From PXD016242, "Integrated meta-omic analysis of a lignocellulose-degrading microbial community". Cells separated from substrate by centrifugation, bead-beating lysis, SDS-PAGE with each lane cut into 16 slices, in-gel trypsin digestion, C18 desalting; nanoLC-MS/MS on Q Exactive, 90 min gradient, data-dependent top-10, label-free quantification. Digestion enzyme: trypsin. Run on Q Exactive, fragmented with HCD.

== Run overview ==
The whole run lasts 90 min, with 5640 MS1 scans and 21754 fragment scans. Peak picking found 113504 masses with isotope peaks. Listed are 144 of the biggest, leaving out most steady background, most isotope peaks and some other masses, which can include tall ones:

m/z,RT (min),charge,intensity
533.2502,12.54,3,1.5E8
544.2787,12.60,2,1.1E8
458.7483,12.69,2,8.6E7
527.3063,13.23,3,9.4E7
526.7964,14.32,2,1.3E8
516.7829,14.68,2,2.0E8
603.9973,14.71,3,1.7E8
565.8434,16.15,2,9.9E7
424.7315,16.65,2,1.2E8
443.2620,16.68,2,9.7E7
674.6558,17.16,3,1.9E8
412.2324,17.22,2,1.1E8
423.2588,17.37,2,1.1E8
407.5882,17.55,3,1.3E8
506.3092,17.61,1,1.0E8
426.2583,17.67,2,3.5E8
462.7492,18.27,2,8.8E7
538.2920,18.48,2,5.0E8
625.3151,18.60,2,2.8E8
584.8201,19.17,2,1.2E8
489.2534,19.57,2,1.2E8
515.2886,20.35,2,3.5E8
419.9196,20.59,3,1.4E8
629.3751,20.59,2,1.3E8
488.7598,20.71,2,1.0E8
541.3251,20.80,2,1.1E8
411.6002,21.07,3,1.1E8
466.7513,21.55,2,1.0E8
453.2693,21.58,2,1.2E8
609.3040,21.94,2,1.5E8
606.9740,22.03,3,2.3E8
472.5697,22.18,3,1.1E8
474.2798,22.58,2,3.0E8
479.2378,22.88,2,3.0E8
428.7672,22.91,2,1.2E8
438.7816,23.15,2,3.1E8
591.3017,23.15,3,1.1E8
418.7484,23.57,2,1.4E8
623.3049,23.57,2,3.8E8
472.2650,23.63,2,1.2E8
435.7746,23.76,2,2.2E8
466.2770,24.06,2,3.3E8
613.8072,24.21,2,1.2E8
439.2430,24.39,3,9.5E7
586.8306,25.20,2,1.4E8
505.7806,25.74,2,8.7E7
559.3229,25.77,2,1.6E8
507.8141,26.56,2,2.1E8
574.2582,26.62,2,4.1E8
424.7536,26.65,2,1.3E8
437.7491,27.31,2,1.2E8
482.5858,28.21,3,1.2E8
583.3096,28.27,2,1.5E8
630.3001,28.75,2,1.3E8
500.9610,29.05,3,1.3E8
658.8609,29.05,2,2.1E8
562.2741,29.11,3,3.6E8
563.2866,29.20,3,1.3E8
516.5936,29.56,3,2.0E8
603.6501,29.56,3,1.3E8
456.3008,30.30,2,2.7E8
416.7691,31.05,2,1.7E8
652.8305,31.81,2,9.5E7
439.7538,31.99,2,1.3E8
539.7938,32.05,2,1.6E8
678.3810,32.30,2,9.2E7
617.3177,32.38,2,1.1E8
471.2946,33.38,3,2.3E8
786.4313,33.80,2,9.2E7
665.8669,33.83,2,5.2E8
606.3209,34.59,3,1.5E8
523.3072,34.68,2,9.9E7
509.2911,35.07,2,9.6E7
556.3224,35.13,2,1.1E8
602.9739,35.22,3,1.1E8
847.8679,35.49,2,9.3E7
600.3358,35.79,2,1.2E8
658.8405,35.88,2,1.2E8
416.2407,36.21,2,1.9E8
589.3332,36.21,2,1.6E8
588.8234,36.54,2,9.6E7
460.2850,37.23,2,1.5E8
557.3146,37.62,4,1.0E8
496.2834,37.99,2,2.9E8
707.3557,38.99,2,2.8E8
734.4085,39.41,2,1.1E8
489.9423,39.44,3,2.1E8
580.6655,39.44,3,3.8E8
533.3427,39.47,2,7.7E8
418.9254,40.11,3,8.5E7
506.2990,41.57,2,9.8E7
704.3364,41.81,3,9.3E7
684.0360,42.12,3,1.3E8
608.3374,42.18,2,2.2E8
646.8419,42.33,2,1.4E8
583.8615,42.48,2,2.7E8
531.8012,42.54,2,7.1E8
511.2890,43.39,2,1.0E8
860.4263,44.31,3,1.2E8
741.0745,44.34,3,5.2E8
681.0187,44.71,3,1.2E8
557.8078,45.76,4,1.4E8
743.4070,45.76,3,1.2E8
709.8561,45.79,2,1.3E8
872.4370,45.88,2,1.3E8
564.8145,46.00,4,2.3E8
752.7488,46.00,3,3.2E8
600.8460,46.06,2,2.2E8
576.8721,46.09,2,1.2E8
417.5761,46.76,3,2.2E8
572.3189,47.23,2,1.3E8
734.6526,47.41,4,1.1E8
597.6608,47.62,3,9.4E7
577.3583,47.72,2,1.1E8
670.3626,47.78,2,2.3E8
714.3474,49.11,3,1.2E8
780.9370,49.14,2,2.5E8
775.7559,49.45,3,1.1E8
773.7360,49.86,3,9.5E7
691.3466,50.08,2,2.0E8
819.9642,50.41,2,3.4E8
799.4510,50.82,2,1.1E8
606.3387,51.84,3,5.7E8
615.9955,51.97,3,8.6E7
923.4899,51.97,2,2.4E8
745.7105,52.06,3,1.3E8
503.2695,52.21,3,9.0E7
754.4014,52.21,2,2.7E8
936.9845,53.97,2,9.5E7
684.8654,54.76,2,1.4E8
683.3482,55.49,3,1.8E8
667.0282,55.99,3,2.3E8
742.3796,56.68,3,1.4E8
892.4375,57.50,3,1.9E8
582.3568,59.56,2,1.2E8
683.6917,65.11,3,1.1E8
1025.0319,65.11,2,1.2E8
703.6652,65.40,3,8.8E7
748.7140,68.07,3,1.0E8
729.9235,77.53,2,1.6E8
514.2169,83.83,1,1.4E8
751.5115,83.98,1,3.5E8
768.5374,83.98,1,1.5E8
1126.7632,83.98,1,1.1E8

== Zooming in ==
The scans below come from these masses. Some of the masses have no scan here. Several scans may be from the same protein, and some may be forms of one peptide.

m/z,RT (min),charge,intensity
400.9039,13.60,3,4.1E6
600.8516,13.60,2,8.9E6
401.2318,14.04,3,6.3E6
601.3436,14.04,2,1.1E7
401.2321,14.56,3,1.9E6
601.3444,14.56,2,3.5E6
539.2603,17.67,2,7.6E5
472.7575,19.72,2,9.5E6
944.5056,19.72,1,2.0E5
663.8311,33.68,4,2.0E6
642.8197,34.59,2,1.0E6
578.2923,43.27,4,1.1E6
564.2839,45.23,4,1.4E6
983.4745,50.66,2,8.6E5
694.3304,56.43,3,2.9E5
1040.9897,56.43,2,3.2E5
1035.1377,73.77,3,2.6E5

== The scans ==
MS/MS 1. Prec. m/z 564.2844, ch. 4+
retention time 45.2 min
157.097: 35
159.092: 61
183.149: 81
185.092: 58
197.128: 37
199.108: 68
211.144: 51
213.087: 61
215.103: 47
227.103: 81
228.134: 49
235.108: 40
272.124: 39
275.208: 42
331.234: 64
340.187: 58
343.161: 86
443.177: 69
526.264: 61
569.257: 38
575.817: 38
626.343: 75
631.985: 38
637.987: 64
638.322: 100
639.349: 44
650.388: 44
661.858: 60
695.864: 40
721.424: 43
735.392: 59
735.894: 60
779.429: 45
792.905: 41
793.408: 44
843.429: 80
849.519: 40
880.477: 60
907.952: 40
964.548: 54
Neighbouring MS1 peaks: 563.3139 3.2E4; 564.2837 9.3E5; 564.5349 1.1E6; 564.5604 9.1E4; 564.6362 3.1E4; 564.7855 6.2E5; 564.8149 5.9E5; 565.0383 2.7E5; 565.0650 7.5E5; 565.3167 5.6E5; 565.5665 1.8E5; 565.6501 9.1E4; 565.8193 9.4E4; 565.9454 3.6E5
Ranked matches:
1) AGVN[Deamidated]PETDFATWDKFKDALK, 0.85
2) AGVNPETDFATWDKFKDALK isolated at M+1, 0.15
A deamidated peptide is hard to tell from a heavier isotope of the unmodified one.
From: Extracellular solute-binding protein family 1 (Cthe_1020, A3DE73, Acetivibrio thermocellus)
Ions assigned under the best match: 638.322 (y16^3 13C) | 343.161 (b4) | 227.103 (internal-PE) | 843.429 (y14^2) | 626.343 (y10^2) | 443.177 (internal-N[Deamidated]PET) | 199.108 (internal-PE-CO) | 637.987 (y16^3) | 331.234 (y3) | 213.087 (internal-N[Deamidated]P) | 159.092 (Imm-W) | 661.858 (y11^2) | 735.894 (y12^2 13C) | 735.392 (y12^2) | 185.092 (internal-N[Deamidated]P-CO) | 964.548 (y8) | 228.134 (b3) | 215.103 (internal-VN[Deamidated]) | 793.408 (y13^2 13C) | 721.424 (y6) | 792.905 (y13^2) | 849.519 (y7) | 907.952 (y15^2) | 272.124 (internal-GVN[Deamidated]) | 569.257 (b6) | 575.817 (y9^2) | 157.097 (internal-GV)

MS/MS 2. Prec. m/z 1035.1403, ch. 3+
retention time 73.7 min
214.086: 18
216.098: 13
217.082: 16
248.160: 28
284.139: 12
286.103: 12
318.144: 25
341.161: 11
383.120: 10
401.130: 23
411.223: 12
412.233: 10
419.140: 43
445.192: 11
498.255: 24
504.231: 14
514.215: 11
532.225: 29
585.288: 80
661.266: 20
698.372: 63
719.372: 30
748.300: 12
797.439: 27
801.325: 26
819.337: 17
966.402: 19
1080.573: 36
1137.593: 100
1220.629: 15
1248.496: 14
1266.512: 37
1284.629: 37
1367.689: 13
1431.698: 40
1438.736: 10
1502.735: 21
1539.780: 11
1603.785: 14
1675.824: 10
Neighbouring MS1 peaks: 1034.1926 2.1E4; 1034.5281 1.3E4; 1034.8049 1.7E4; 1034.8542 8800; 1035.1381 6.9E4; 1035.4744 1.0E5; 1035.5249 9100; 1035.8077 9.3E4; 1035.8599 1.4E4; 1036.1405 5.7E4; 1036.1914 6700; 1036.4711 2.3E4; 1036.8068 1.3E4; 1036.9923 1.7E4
Ranked matches:
1) N[Deamidated]TSDIESAFGDGAYATAFM[Oxidation]GPWVISSYTK, 0.98
From: Extracellular solute-binding protein family 1 (Cthe_1020, A3DE73, Acetivibrio thermocellus)
Ions assigned: 1137.593 (y10) | 585.288 (y5) | 698.372 (y6) | 419.140 (b4) | 1431.698 (y12) | 1284.629 (y11) | 1266.512 (b13) | 1080.573 (y9) | 532.225 (b5) | 248.160 (y2) | 797.439 (y7) | 801.325 (b8-H2O) | 498.255 (y4) | 401.130 (b4-H2O) | 1502.735 (y13) | 661.266 (b6) | 966.402 (b9) | 819.337 (b8) | 217.082 (b2) | 1220.629 (y11-CH4SO) | 1248.496 (b13-H2O) | 1603.785 (y14) | 504.231 (a5) | 286.103 (b3-H2O) | 284.139 (y5-H2O^2) | 411.223 (y3) | 748.300 (b7) | 514.215 (b5-H2O) | 341.161 (internal-GPW) | 1539.780 (y14-CH4SO) | 445.192 (internal-SDIE) | 1438.736 (y13-CH4SO)

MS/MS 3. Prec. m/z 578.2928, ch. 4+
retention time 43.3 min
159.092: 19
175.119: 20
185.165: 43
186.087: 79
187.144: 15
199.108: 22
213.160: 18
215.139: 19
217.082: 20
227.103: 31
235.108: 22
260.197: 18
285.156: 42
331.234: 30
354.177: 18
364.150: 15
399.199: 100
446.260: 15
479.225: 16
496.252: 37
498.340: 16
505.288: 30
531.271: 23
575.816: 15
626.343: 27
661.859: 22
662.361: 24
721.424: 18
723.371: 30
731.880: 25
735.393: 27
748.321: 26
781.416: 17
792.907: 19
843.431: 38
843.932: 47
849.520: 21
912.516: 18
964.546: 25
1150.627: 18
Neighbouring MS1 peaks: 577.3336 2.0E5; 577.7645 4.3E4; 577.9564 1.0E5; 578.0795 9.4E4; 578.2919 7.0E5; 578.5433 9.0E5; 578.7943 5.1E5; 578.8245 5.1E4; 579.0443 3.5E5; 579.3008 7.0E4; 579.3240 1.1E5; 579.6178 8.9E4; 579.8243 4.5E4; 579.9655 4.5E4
Compared with scan 1, this peptide measures about 56.03 Da heavier. Recurring here: scan 1's y7, y8, y9^2, y10^2, y11^2, y12^2, y13^2 and y14^2. Shifted by that mass: that scan's b4 to 399.199.
Ranked matches:
1) [Carbamidomethyl]-AGVNPETDFATWDKFKDALK, 0.75
2) something unlisted, 0.25
From: Extracellular solute-binding protein family 1 (Cthe_1020, A3DE73, Acetivibrio thermocellus), if the peptide is right
Ions assigned: 399.199 (b4) | 186.087 (b2) | 843.932 (y14^2 13C) | 285.156 (b3) | 843.431 (y14^2) | 496.252 (b5) | 227.103 (internal-PE) | 331.234 (y3) | 626.343 (y10^2) | 735.393 (y12^2) | 964.546 (y8) | 662.361 (y11^2 13C) | 199.108 (internal-PE-CO) | 661.859 (y11^2) | 849.520 (y7) | 217.082 (internal-TD) | 792.907 (y13^2) | 159.092 (Imm-W) | 721.424 (y6) | 260.197 (y2) | 1150.627 (y9) | 479.225 (b5-NH3) | 575.816 (y9^2) | 364.150 (internal-TDF) | 446.260 (y4)

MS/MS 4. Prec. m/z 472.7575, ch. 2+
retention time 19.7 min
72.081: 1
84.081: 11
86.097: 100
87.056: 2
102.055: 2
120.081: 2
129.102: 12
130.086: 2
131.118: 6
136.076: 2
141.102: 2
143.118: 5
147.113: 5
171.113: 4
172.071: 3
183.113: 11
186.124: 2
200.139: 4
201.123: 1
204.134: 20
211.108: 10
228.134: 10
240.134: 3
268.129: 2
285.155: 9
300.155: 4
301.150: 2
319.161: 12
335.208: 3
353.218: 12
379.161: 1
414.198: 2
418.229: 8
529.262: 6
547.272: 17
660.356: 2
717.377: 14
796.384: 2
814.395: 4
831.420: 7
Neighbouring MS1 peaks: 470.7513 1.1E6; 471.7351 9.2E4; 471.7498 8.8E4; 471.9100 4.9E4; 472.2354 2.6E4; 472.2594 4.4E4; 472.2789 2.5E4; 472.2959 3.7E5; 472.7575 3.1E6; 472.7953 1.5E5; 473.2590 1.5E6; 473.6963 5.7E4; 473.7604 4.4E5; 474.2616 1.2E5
Ranked matches:
1) LNGIEVDGK, 0.99
From: Extracellular solute-binding protein family 1 (Cthe_1020, A3DE73, Acetivibrio thermocellus)
Ions assigned: 86.097 (Imm-L/I) | 204.134 (y2) | 547.272 (y5) | 717.377 (y7) | 319.161 (y3) | 129.102 (y1-H2O) | 84.081 (Imm-K-NH3) | 211.108 (b2-NH3) | 228.134 (b2) | 285.155 (b3) | 418.229 (y4) | 831.420 (y8) | 529.262 (y5-H2O) | 143.118 (internal-GI-CO) | 147.113 (y1) | 200.139 (a2) | 814.395 (y8-NH3) | 171.113 (internal-GI) | 300.155 (internal-GIE) | 172.071 (internal-NG) | 268.129 (b3-NH3) | 186.124 (y2-H2O) | 130.086 (y1-NH3) | 660.356 (y6) | 301.150 (y3-H2O) | 414.198 (internal-NGIE) | 102.055 (Imm-E) | 87.056 (Imm-N) | 72.081 (Imm-V)

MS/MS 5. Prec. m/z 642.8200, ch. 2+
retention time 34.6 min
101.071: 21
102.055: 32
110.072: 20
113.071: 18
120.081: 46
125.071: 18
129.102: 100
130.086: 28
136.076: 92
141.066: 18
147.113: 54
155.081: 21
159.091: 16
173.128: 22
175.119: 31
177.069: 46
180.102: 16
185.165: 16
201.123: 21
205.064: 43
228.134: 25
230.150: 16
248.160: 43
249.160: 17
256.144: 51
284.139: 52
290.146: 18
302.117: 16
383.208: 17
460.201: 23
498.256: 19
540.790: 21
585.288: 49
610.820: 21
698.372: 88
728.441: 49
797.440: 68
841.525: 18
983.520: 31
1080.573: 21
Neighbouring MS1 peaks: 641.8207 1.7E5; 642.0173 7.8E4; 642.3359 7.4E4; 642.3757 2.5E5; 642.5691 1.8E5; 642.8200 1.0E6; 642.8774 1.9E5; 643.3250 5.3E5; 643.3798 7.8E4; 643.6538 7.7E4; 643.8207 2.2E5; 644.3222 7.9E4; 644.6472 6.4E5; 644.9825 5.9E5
Compared with scan 2, the neutral mass is about 1818.77 Da lighter. Recurring here: scan 2's y2, y4, y5, y6, y7 and y9.
Ranked matches:
1) M[Oxidation]GPWVISSYTK, 0.99
From: Extracellular solute-binding protein family 1 (Cthe_1020, A3DE73, Acetivibrio thermocellus)
Ions assigned: 129.102 (y1-H2O) | 136.076 (Imm-Y) | 698.372 (y6) | 797.440 (y7) | 147.113 (y1) | 284.139 (y5-H2O^2) | 585.288 (y5) | 177.069 (a2) | 205.064 (b2) | 248.160 (y2) | 983.520 (y8) | 130.086 (y1-NH3) | 173.128 (internal-IS-CO) | 155.081 (internal-GP) | 610.820 (parent-CH4SO^2) | 1080.573 (y9) | 540.790 (y9^2) | 201.123 (internal-IS) | 498.256 (y4) | 141.066 (b2-CH4SO) | 383.208 (internal-PWV) | 159.091 (Imm-W) | 230.150 (y2-H2O) | 302.117 (b3)

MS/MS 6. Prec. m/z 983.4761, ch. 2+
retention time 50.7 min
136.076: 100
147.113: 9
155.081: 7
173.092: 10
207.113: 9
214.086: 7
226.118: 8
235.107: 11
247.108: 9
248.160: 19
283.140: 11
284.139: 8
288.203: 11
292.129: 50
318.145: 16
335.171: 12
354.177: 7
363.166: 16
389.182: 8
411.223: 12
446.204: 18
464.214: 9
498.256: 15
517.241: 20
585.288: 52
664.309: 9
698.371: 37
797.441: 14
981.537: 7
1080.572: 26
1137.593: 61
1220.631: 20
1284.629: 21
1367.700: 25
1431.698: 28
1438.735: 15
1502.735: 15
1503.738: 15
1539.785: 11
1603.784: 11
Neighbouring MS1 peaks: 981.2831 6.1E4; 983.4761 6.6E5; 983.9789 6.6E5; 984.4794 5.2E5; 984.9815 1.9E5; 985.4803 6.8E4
Relative to scan 5, the neutral mass is about 681.31 Da heavier. Shared peaks include scan 5's y1, y2, y4, y5, y6, y7 and y9.
Ranked matches:
1) GAYATAFM[Oxidation]GPWVISSYTK, 0.99
From: Extracellular solute-binding protein family 1 (Cthe_1020, A3DE73, Acetivibrio thermocellus)
Ions assigned: 136.076 (Imm-Y) | 1137.593 (y10) | 585.288 (y5) | 292.129 (b3) | 698.371 (y6) | 1431.698 (y12) | 1080.572 (y9) | 1367.700 (y12-CH4SO) | 1284.629 (y11) | 517.241 (b6-H2O) | 1220.631 (y11-CH4SO) | 248.160 (y2) | 446.204 (b5-H2O) | 363.166 (b4) | 1438.735 (y13-CH4SO) | 1503.738 (y13 13C) | 1502.735 (y13) | 498.256 (y4) | 797.441 (y7) | 335.171 (a4) | 411.223 (y3) | 235.107 (internal-AY) | 1603.784 (y14) | 1539.785 (y14-CH4SO) | 173.092 (internal-AT) | 147.113 (y1) | 207.113 (internal-AY-CO) | 464.214 (b5) | 664.309 (b7-H2O) | 284.139 (internal-PW) | 155.081 (internal-GP)

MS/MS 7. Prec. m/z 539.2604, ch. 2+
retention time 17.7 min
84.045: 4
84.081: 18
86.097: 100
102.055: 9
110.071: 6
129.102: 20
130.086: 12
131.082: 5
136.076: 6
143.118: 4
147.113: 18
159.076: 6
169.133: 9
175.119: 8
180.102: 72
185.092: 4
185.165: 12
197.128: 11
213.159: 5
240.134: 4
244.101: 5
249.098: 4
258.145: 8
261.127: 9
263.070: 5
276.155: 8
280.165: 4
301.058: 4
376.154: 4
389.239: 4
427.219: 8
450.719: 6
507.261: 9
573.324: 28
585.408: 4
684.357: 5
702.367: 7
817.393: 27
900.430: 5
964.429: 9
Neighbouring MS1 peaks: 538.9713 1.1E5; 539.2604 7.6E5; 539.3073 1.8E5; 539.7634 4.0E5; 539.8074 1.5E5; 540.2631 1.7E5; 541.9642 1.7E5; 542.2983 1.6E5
Ranked matches:
1) LM[Oxidation]DEPSLEK, 0.99
From: Extracellular solute-binding protein family 1 (Cthe_1020, A3DE73, Acetivibrio thermocellus)
Ions assigned: 86.097 (Imm-L/I) | 573.324 (y5) | 817.393 (y7) | 129.102 (y1-H2O) | 84.081 (Imm-K-NH3) | 147.113 (y1) | 130.086 (y1-NH3) | 197.128 (b2-CH4SO) | 102.055 (Imm-E) | 261.127 (b2) | 507.261 (parent-CH4SO^2) | 964.429 (y8) | 427.219 (internal-EPSL) | 276.155 (y2) | 258.145 (y2-H2O) | 702.367 (y6) | 900.430 (y8-CH4SO) | 684.357 (y6-H2O) | 263.070 (internal-M[Oxidation]D) | 84.045 (Imm-E-H2O) | 376.154 (b3) | 389.239 (y3) | 185.092 (internal-PS)

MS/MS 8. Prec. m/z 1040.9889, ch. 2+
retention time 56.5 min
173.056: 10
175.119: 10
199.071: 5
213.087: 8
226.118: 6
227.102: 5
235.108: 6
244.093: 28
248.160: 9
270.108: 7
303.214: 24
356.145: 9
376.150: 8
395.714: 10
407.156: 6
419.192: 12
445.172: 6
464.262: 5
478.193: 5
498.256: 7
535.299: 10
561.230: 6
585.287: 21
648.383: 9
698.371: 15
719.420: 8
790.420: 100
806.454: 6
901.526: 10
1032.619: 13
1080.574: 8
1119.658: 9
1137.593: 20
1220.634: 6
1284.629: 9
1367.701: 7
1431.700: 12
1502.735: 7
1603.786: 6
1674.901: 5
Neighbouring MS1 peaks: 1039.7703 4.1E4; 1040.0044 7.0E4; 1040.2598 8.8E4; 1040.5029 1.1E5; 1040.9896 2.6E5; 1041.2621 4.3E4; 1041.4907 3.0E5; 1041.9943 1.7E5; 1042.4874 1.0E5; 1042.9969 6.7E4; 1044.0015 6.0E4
Relative to scan 6, the neutral mass is about 115.03 Da heavier. Shared peaks include scan 6's y5, y6, y9, y10, y11, y12, y13 and y14. Moved by the same mass: scan 6's b3 to 407.156 (b4 here), b4 to 478.193 (b5 here).
Ranked matches:
1) DGAYATAFM[Oxidation]GPWVISSYTK, 0.99
From: Extracellular solute-binding protein family 1 (Cthe_1020, A3DE73, Acetivibrio thermocellus)
Ions assigned: 244.093 (b3) | 585.287 (y5) | 1137.593 (y10) | 698.371 (y6) | 1431.700 (y12) | 173.056 (b2) | 1284.629 (y11) | 248.160 (y2) | 1080.574 (y9) | 498.256 (y4) | 1502.735 (y13) | 1367.701 (y12-CH4SO) | 1220.634 (y11-CH4SO) | 561.230 (b6-H2O) | 407.156 (b4) | 1603.786 (y14) | 478.193 (b5)

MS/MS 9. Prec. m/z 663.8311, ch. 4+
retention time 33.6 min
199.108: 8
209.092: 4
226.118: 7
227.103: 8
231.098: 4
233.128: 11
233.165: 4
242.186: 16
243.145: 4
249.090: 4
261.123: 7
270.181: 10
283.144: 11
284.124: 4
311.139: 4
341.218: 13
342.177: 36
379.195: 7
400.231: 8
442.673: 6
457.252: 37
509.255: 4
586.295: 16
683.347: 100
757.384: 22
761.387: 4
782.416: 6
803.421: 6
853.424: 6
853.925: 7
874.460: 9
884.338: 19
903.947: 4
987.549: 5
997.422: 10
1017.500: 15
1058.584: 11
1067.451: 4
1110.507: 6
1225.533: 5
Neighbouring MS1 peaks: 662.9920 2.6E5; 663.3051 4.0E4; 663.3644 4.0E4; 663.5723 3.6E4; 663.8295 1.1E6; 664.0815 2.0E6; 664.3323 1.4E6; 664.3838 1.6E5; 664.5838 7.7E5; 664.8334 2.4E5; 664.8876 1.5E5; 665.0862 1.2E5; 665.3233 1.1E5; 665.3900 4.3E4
Ranked matches:
1) NKEENGN[Ammonia-loss]DLIDKIGVTM[Oxidation]VPEGPAGR, 0.15
2) NKEEN[Ammonia-loss]GNDLIDKIGVTM[Oxidation]VPEGPAGR, 0.15
3) N[Ammonia-loss]KEENGNDLIDKIGVTM[Oxidation]VPEGPAGR, 0.10
4) something unlisted, 0.60
The site of the modification is ambiguous.
From: Extracellular solute-binding protein family 1 (Cthe_1020, A3DE73, Acetivibrio thermocellus), if the peptide is right
Ions assigned under the best match: 683.347 (y7) | 457.252 (y5) | 342.177 (y7^2) | 884.338 (b8) | 586.295 (y6) | 242.186 (internal-KI) | 997.422 (b9) | 270.181 (internal-IGV) | 227.103 (internal-PE) | 199.108 (internal-PE-CO) | 400.231 (y4) | 853.925 (b16-H2O^2 13C) | 226.118 (b2-NH3) | 442.673 (b8^2) | 782.416 (y8) | 853.424 (b16-H2O^2) | 1110.507 (b10) | 1225.533 (b11) | 243.145 (b2) | 249.090 (internal-TM[Oxidation]) | 209.092 (internal-PE-H2O) | 284.124 (internal-PEG)

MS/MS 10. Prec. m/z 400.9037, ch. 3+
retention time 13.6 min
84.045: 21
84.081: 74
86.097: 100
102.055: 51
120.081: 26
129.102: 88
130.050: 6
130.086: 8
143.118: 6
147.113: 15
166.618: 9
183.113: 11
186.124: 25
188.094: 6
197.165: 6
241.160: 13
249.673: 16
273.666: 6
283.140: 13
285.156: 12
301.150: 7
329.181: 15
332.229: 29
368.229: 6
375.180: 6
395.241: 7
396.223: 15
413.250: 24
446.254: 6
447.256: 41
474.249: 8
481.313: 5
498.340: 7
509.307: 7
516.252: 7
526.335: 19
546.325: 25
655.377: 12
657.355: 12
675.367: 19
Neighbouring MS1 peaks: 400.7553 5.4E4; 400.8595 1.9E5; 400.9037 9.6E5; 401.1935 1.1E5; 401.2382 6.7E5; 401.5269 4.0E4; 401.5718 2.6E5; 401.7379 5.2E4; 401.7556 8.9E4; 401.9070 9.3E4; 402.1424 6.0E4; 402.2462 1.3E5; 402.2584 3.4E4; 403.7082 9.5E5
Ranked matches:
1) KLNGIEVDGKK, 0.99
From: Extracellular solute-binding protein family 1 (Cthe_1020, A3DE73, Acetivibrio thermocellus)
Ions assigned: 86.097 (Imm-L/I) | 129.102 (y1-H2O) | 84.081 (Imm-K-NH3) | 102.055 (Imm-E) | 447.256 (y4) | 332.229 (y3) | 546.325 (y5) | 186.124 (internal-GK) | 413.250 (b4) | 84.045 (Imm-E-H2O) | 526.335 (b5) | 675.367 (y6) | 396.223 (b4-NH3) | 147.113 (y1) | 329.181 (y6-H2O^2) | 657.355 (y6-H2O) | 655.377 (b6) | 285.156 (internal-LNG) | 166.618 (y3^2) | 130.086 (y1-NH3) | 498.340 (a5) | 395.241 (b4-H2O) | 509.307 (b5-NH3) | 301.150 (internal-DGK) | 273.666 (y5^2)

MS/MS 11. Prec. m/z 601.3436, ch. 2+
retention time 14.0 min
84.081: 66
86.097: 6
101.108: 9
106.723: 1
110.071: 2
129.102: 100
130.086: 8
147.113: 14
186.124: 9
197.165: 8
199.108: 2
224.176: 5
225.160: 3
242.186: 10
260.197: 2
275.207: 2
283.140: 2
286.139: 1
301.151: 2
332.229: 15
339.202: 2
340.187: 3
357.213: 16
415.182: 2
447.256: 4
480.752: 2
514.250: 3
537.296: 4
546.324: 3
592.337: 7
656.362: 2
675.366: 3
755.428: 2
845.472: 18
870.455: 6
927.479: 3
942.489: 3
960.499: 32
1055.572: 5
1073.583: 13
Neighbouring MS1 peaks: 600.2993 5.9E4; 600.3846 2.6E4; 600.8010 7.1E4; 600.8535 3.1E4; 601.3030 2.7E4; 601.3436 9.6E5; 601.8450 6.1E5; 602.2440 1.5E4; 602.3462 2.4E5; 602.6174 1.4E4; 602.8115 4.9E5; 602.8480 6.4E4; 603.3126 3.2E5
Relative to scan 10, this peptide measures about 0.98 Da heavier. The peaks in common include that scan's y1, y3, y4, y5 and y6. Shifted by that mass: scan 10's b6 to 656.362.
Ranked matches:
1) KLN[Deamidated]GIEVDGKK, 0.99
From: Extracellular solute-binding protein family 1 (Cthe_1020, A3DE73, Acetivibrio thermocellus)
Ions assigned: 129.102 (y1-H2O) | 84.081 (Imm-K-NH3) | 960.499 (y9) | 845.472 (y8) | 357.213 (b3) | 332.229 (y3) | 147.113 (y1) | 1073.583 (y10) | 242.186 (b2) | 186.124 (internal-GK) | 101.108 (a1) | 130.086 (y1-NH3) | 592.337 (parent-H2O^2) | 870.455 (b8) | 86.097 (Imm-L/I) | 224.176 (b2-H2O) | 1055.572 (b10) | 447.256 (y4) | 537.296 (y10^2) | 546.324 (y5) | 225.160 (b2-NH3) | 675.366 (y6) | 942.489 (y9-H2O) | 927.479 (b9) | 340.187 (b3-NH3) | 339.202 (b3-H2O) | 415.182 (internal-N[Deamidated]GIE) | 755.428 (b7) | 301.151 (internal-DGK) | 480.752 (y9^2) | 275.207 (y2) | 656.362 (b6) | 286.139 (internal-LN[Deamidated]G)

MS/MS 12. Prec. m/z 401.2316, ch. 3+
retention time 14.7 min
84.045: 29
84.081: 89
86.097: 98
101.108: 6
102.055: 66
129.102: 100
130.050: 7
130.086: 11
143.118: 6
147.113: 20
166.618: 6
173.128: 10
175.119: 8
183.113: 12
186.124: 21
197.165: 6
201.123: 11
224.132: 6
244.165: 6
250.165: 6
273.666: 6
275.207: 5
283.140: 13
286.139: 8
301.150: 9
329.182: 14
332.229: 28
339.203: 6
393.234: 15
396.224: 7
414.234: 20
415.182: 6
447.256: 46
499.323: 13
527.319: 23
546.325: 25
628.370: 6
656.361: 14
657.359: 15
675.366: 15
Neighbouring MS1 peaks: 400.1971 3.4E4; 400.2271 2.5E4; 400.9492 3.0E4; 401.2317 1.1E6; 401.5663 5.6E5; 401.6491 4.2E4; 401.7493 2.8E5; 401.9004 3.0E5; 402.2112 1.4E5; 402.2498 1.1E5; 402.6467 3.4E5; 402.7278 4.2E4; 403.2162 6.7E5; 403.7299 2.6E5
The same neutral mass as scan 11, in a different charge state. Shared peaks include that scan's b6, y1, y2, y3, y4, y5 and y6.
Ranked matches:
1) KLN[Deamidated]GIEVDGKK, 0.95
From: Extracellular solute-binding protein family 1 (Cthe_1020, A3DE73, Acetivibrio thermocellus)
Ions assigned: 129.102 (y1-H2O) | 86.097 (Imm-L/I) | 84.081 (Imm-K-NH3) | 102.055 (Imm-E) | 447.256 (y4) | 84.045 (Imm-E-H2O) | 332.229 (y3) | 546.325 (y5) | 527.319 (b5) | 186.124 (internal-GK) | 147.113 (y1) | 414.234 (b4) | 675.366 (y6) | 657.359 (y6-H2O) | 329.182 (y6-H2O^2) | 656.361 (b6) | 499.323 (a5) | 130.086 (y1-NH3) | 301.150 (internal-DGK) | 286.139 (internal-LN[Deamidated]G) | 396.224 (b4-H2O) | 339.203 (b3-H2O) | 166.618 (y3^2) | 628.370 (a6) | 273.666 (y5^2) | 415.182 (internal-N[Deamidated]GIE) | 101.108 (a1) | 224.132 (y4^2) | 275.207 (y2)

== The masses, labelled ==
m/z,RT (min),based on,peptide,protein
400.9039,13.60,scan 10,KLNGIEVDGKK,Extracellular solute-binding protein family 1 (A3DE73)
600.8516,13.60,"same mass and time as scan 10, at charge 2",KLNGIEVDGKK,Extracellular solute-binding protein family 1 (A3DE73)
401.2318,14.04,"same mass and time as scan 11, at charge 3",KLN[Deamidated]GIEVDGKK,Extracellular solute-binding protein family 1 (A3DE73)
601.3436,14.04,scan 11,KLN[Deamidated]GIEVDGKK,Extracellular solute-binding protein family 1 (A3DE73)
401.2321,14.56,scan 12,KLN[Deamidated]GIEVDGKK,Extracellular solute-binding protein family 1 (A3DE73)
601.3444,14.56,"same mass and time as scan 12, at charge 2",KLN[Deamidated]GIEVDGKK,Extracellular solute-binding protein family 1 (A3DE73)
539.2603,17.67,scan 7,LM[Oxidation]DEPSLEK,Extracellular solute-binding protein family 1 (A3DE73)
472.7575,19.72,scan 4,LNGIEVDGK,Extracellular solute-binding protein family 1 (A3DE73)
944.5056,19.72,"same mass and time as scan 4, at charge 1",LNGIEVDGK,Extracellular solute-binding protein family 1 (A3DE73)
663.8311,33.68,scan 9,NKEENGN[Ammonia-loss]DLIDKIGVTM[Oxidation]VPEGPAGR (only a guess),"Extracellular solute-binding protein family 1 (A3DE73), if the peptide is right"
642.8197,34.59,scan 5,M[Oxidation]GPWVISSYTK,Extracellular solute-binding protein family 1 (A3DE73)
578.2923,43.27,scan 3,[Carbamidomethyl]-AGVNPETDFATWDKFKDALK (uncertain),"Extracellular solute-binding protein family 1 (A3DE73), if the peptide is right"
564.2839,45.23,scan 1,AGVN[Deamidated]PETDFATWDKFKDALK,Extracellular solute-binding protein family 1 (A3DE73)
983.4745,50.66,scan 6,GAYATAFM[Oxidation]GPWVISSYTK,Extracellular solute-binding protein family 1 (A3DE73)
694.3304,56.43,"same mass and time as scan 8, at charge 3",DGAYATAFM[Oxidation]GPWVISSYTK,Extracellular solute-binding protein family 1 (A3DE73)
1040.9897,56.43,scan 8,DGAYATAFM[Oxidation]GPWVISSYTK,Extracellular solute-binding protein family 1 (A3DE73)
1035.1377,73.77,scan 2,N[Deamidated]TSDIESAFGDGAYATAFM[Oxidation]GPWVISSYTK,Extracellular solute-binding protein family 1 (A3DE73)

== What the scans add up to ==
- Scans 1, 2, 4, 5, 6, 7, 8, 10, 11 and 12: 8 peptides of Extracellular solute-binding protein family 1 (Cthe_1020, A3DE73, Acetivibrio thermocellus). These scans cover residues 177-207 and 266-303 of its 459 residues. Scans 3 and 9 may belong here too.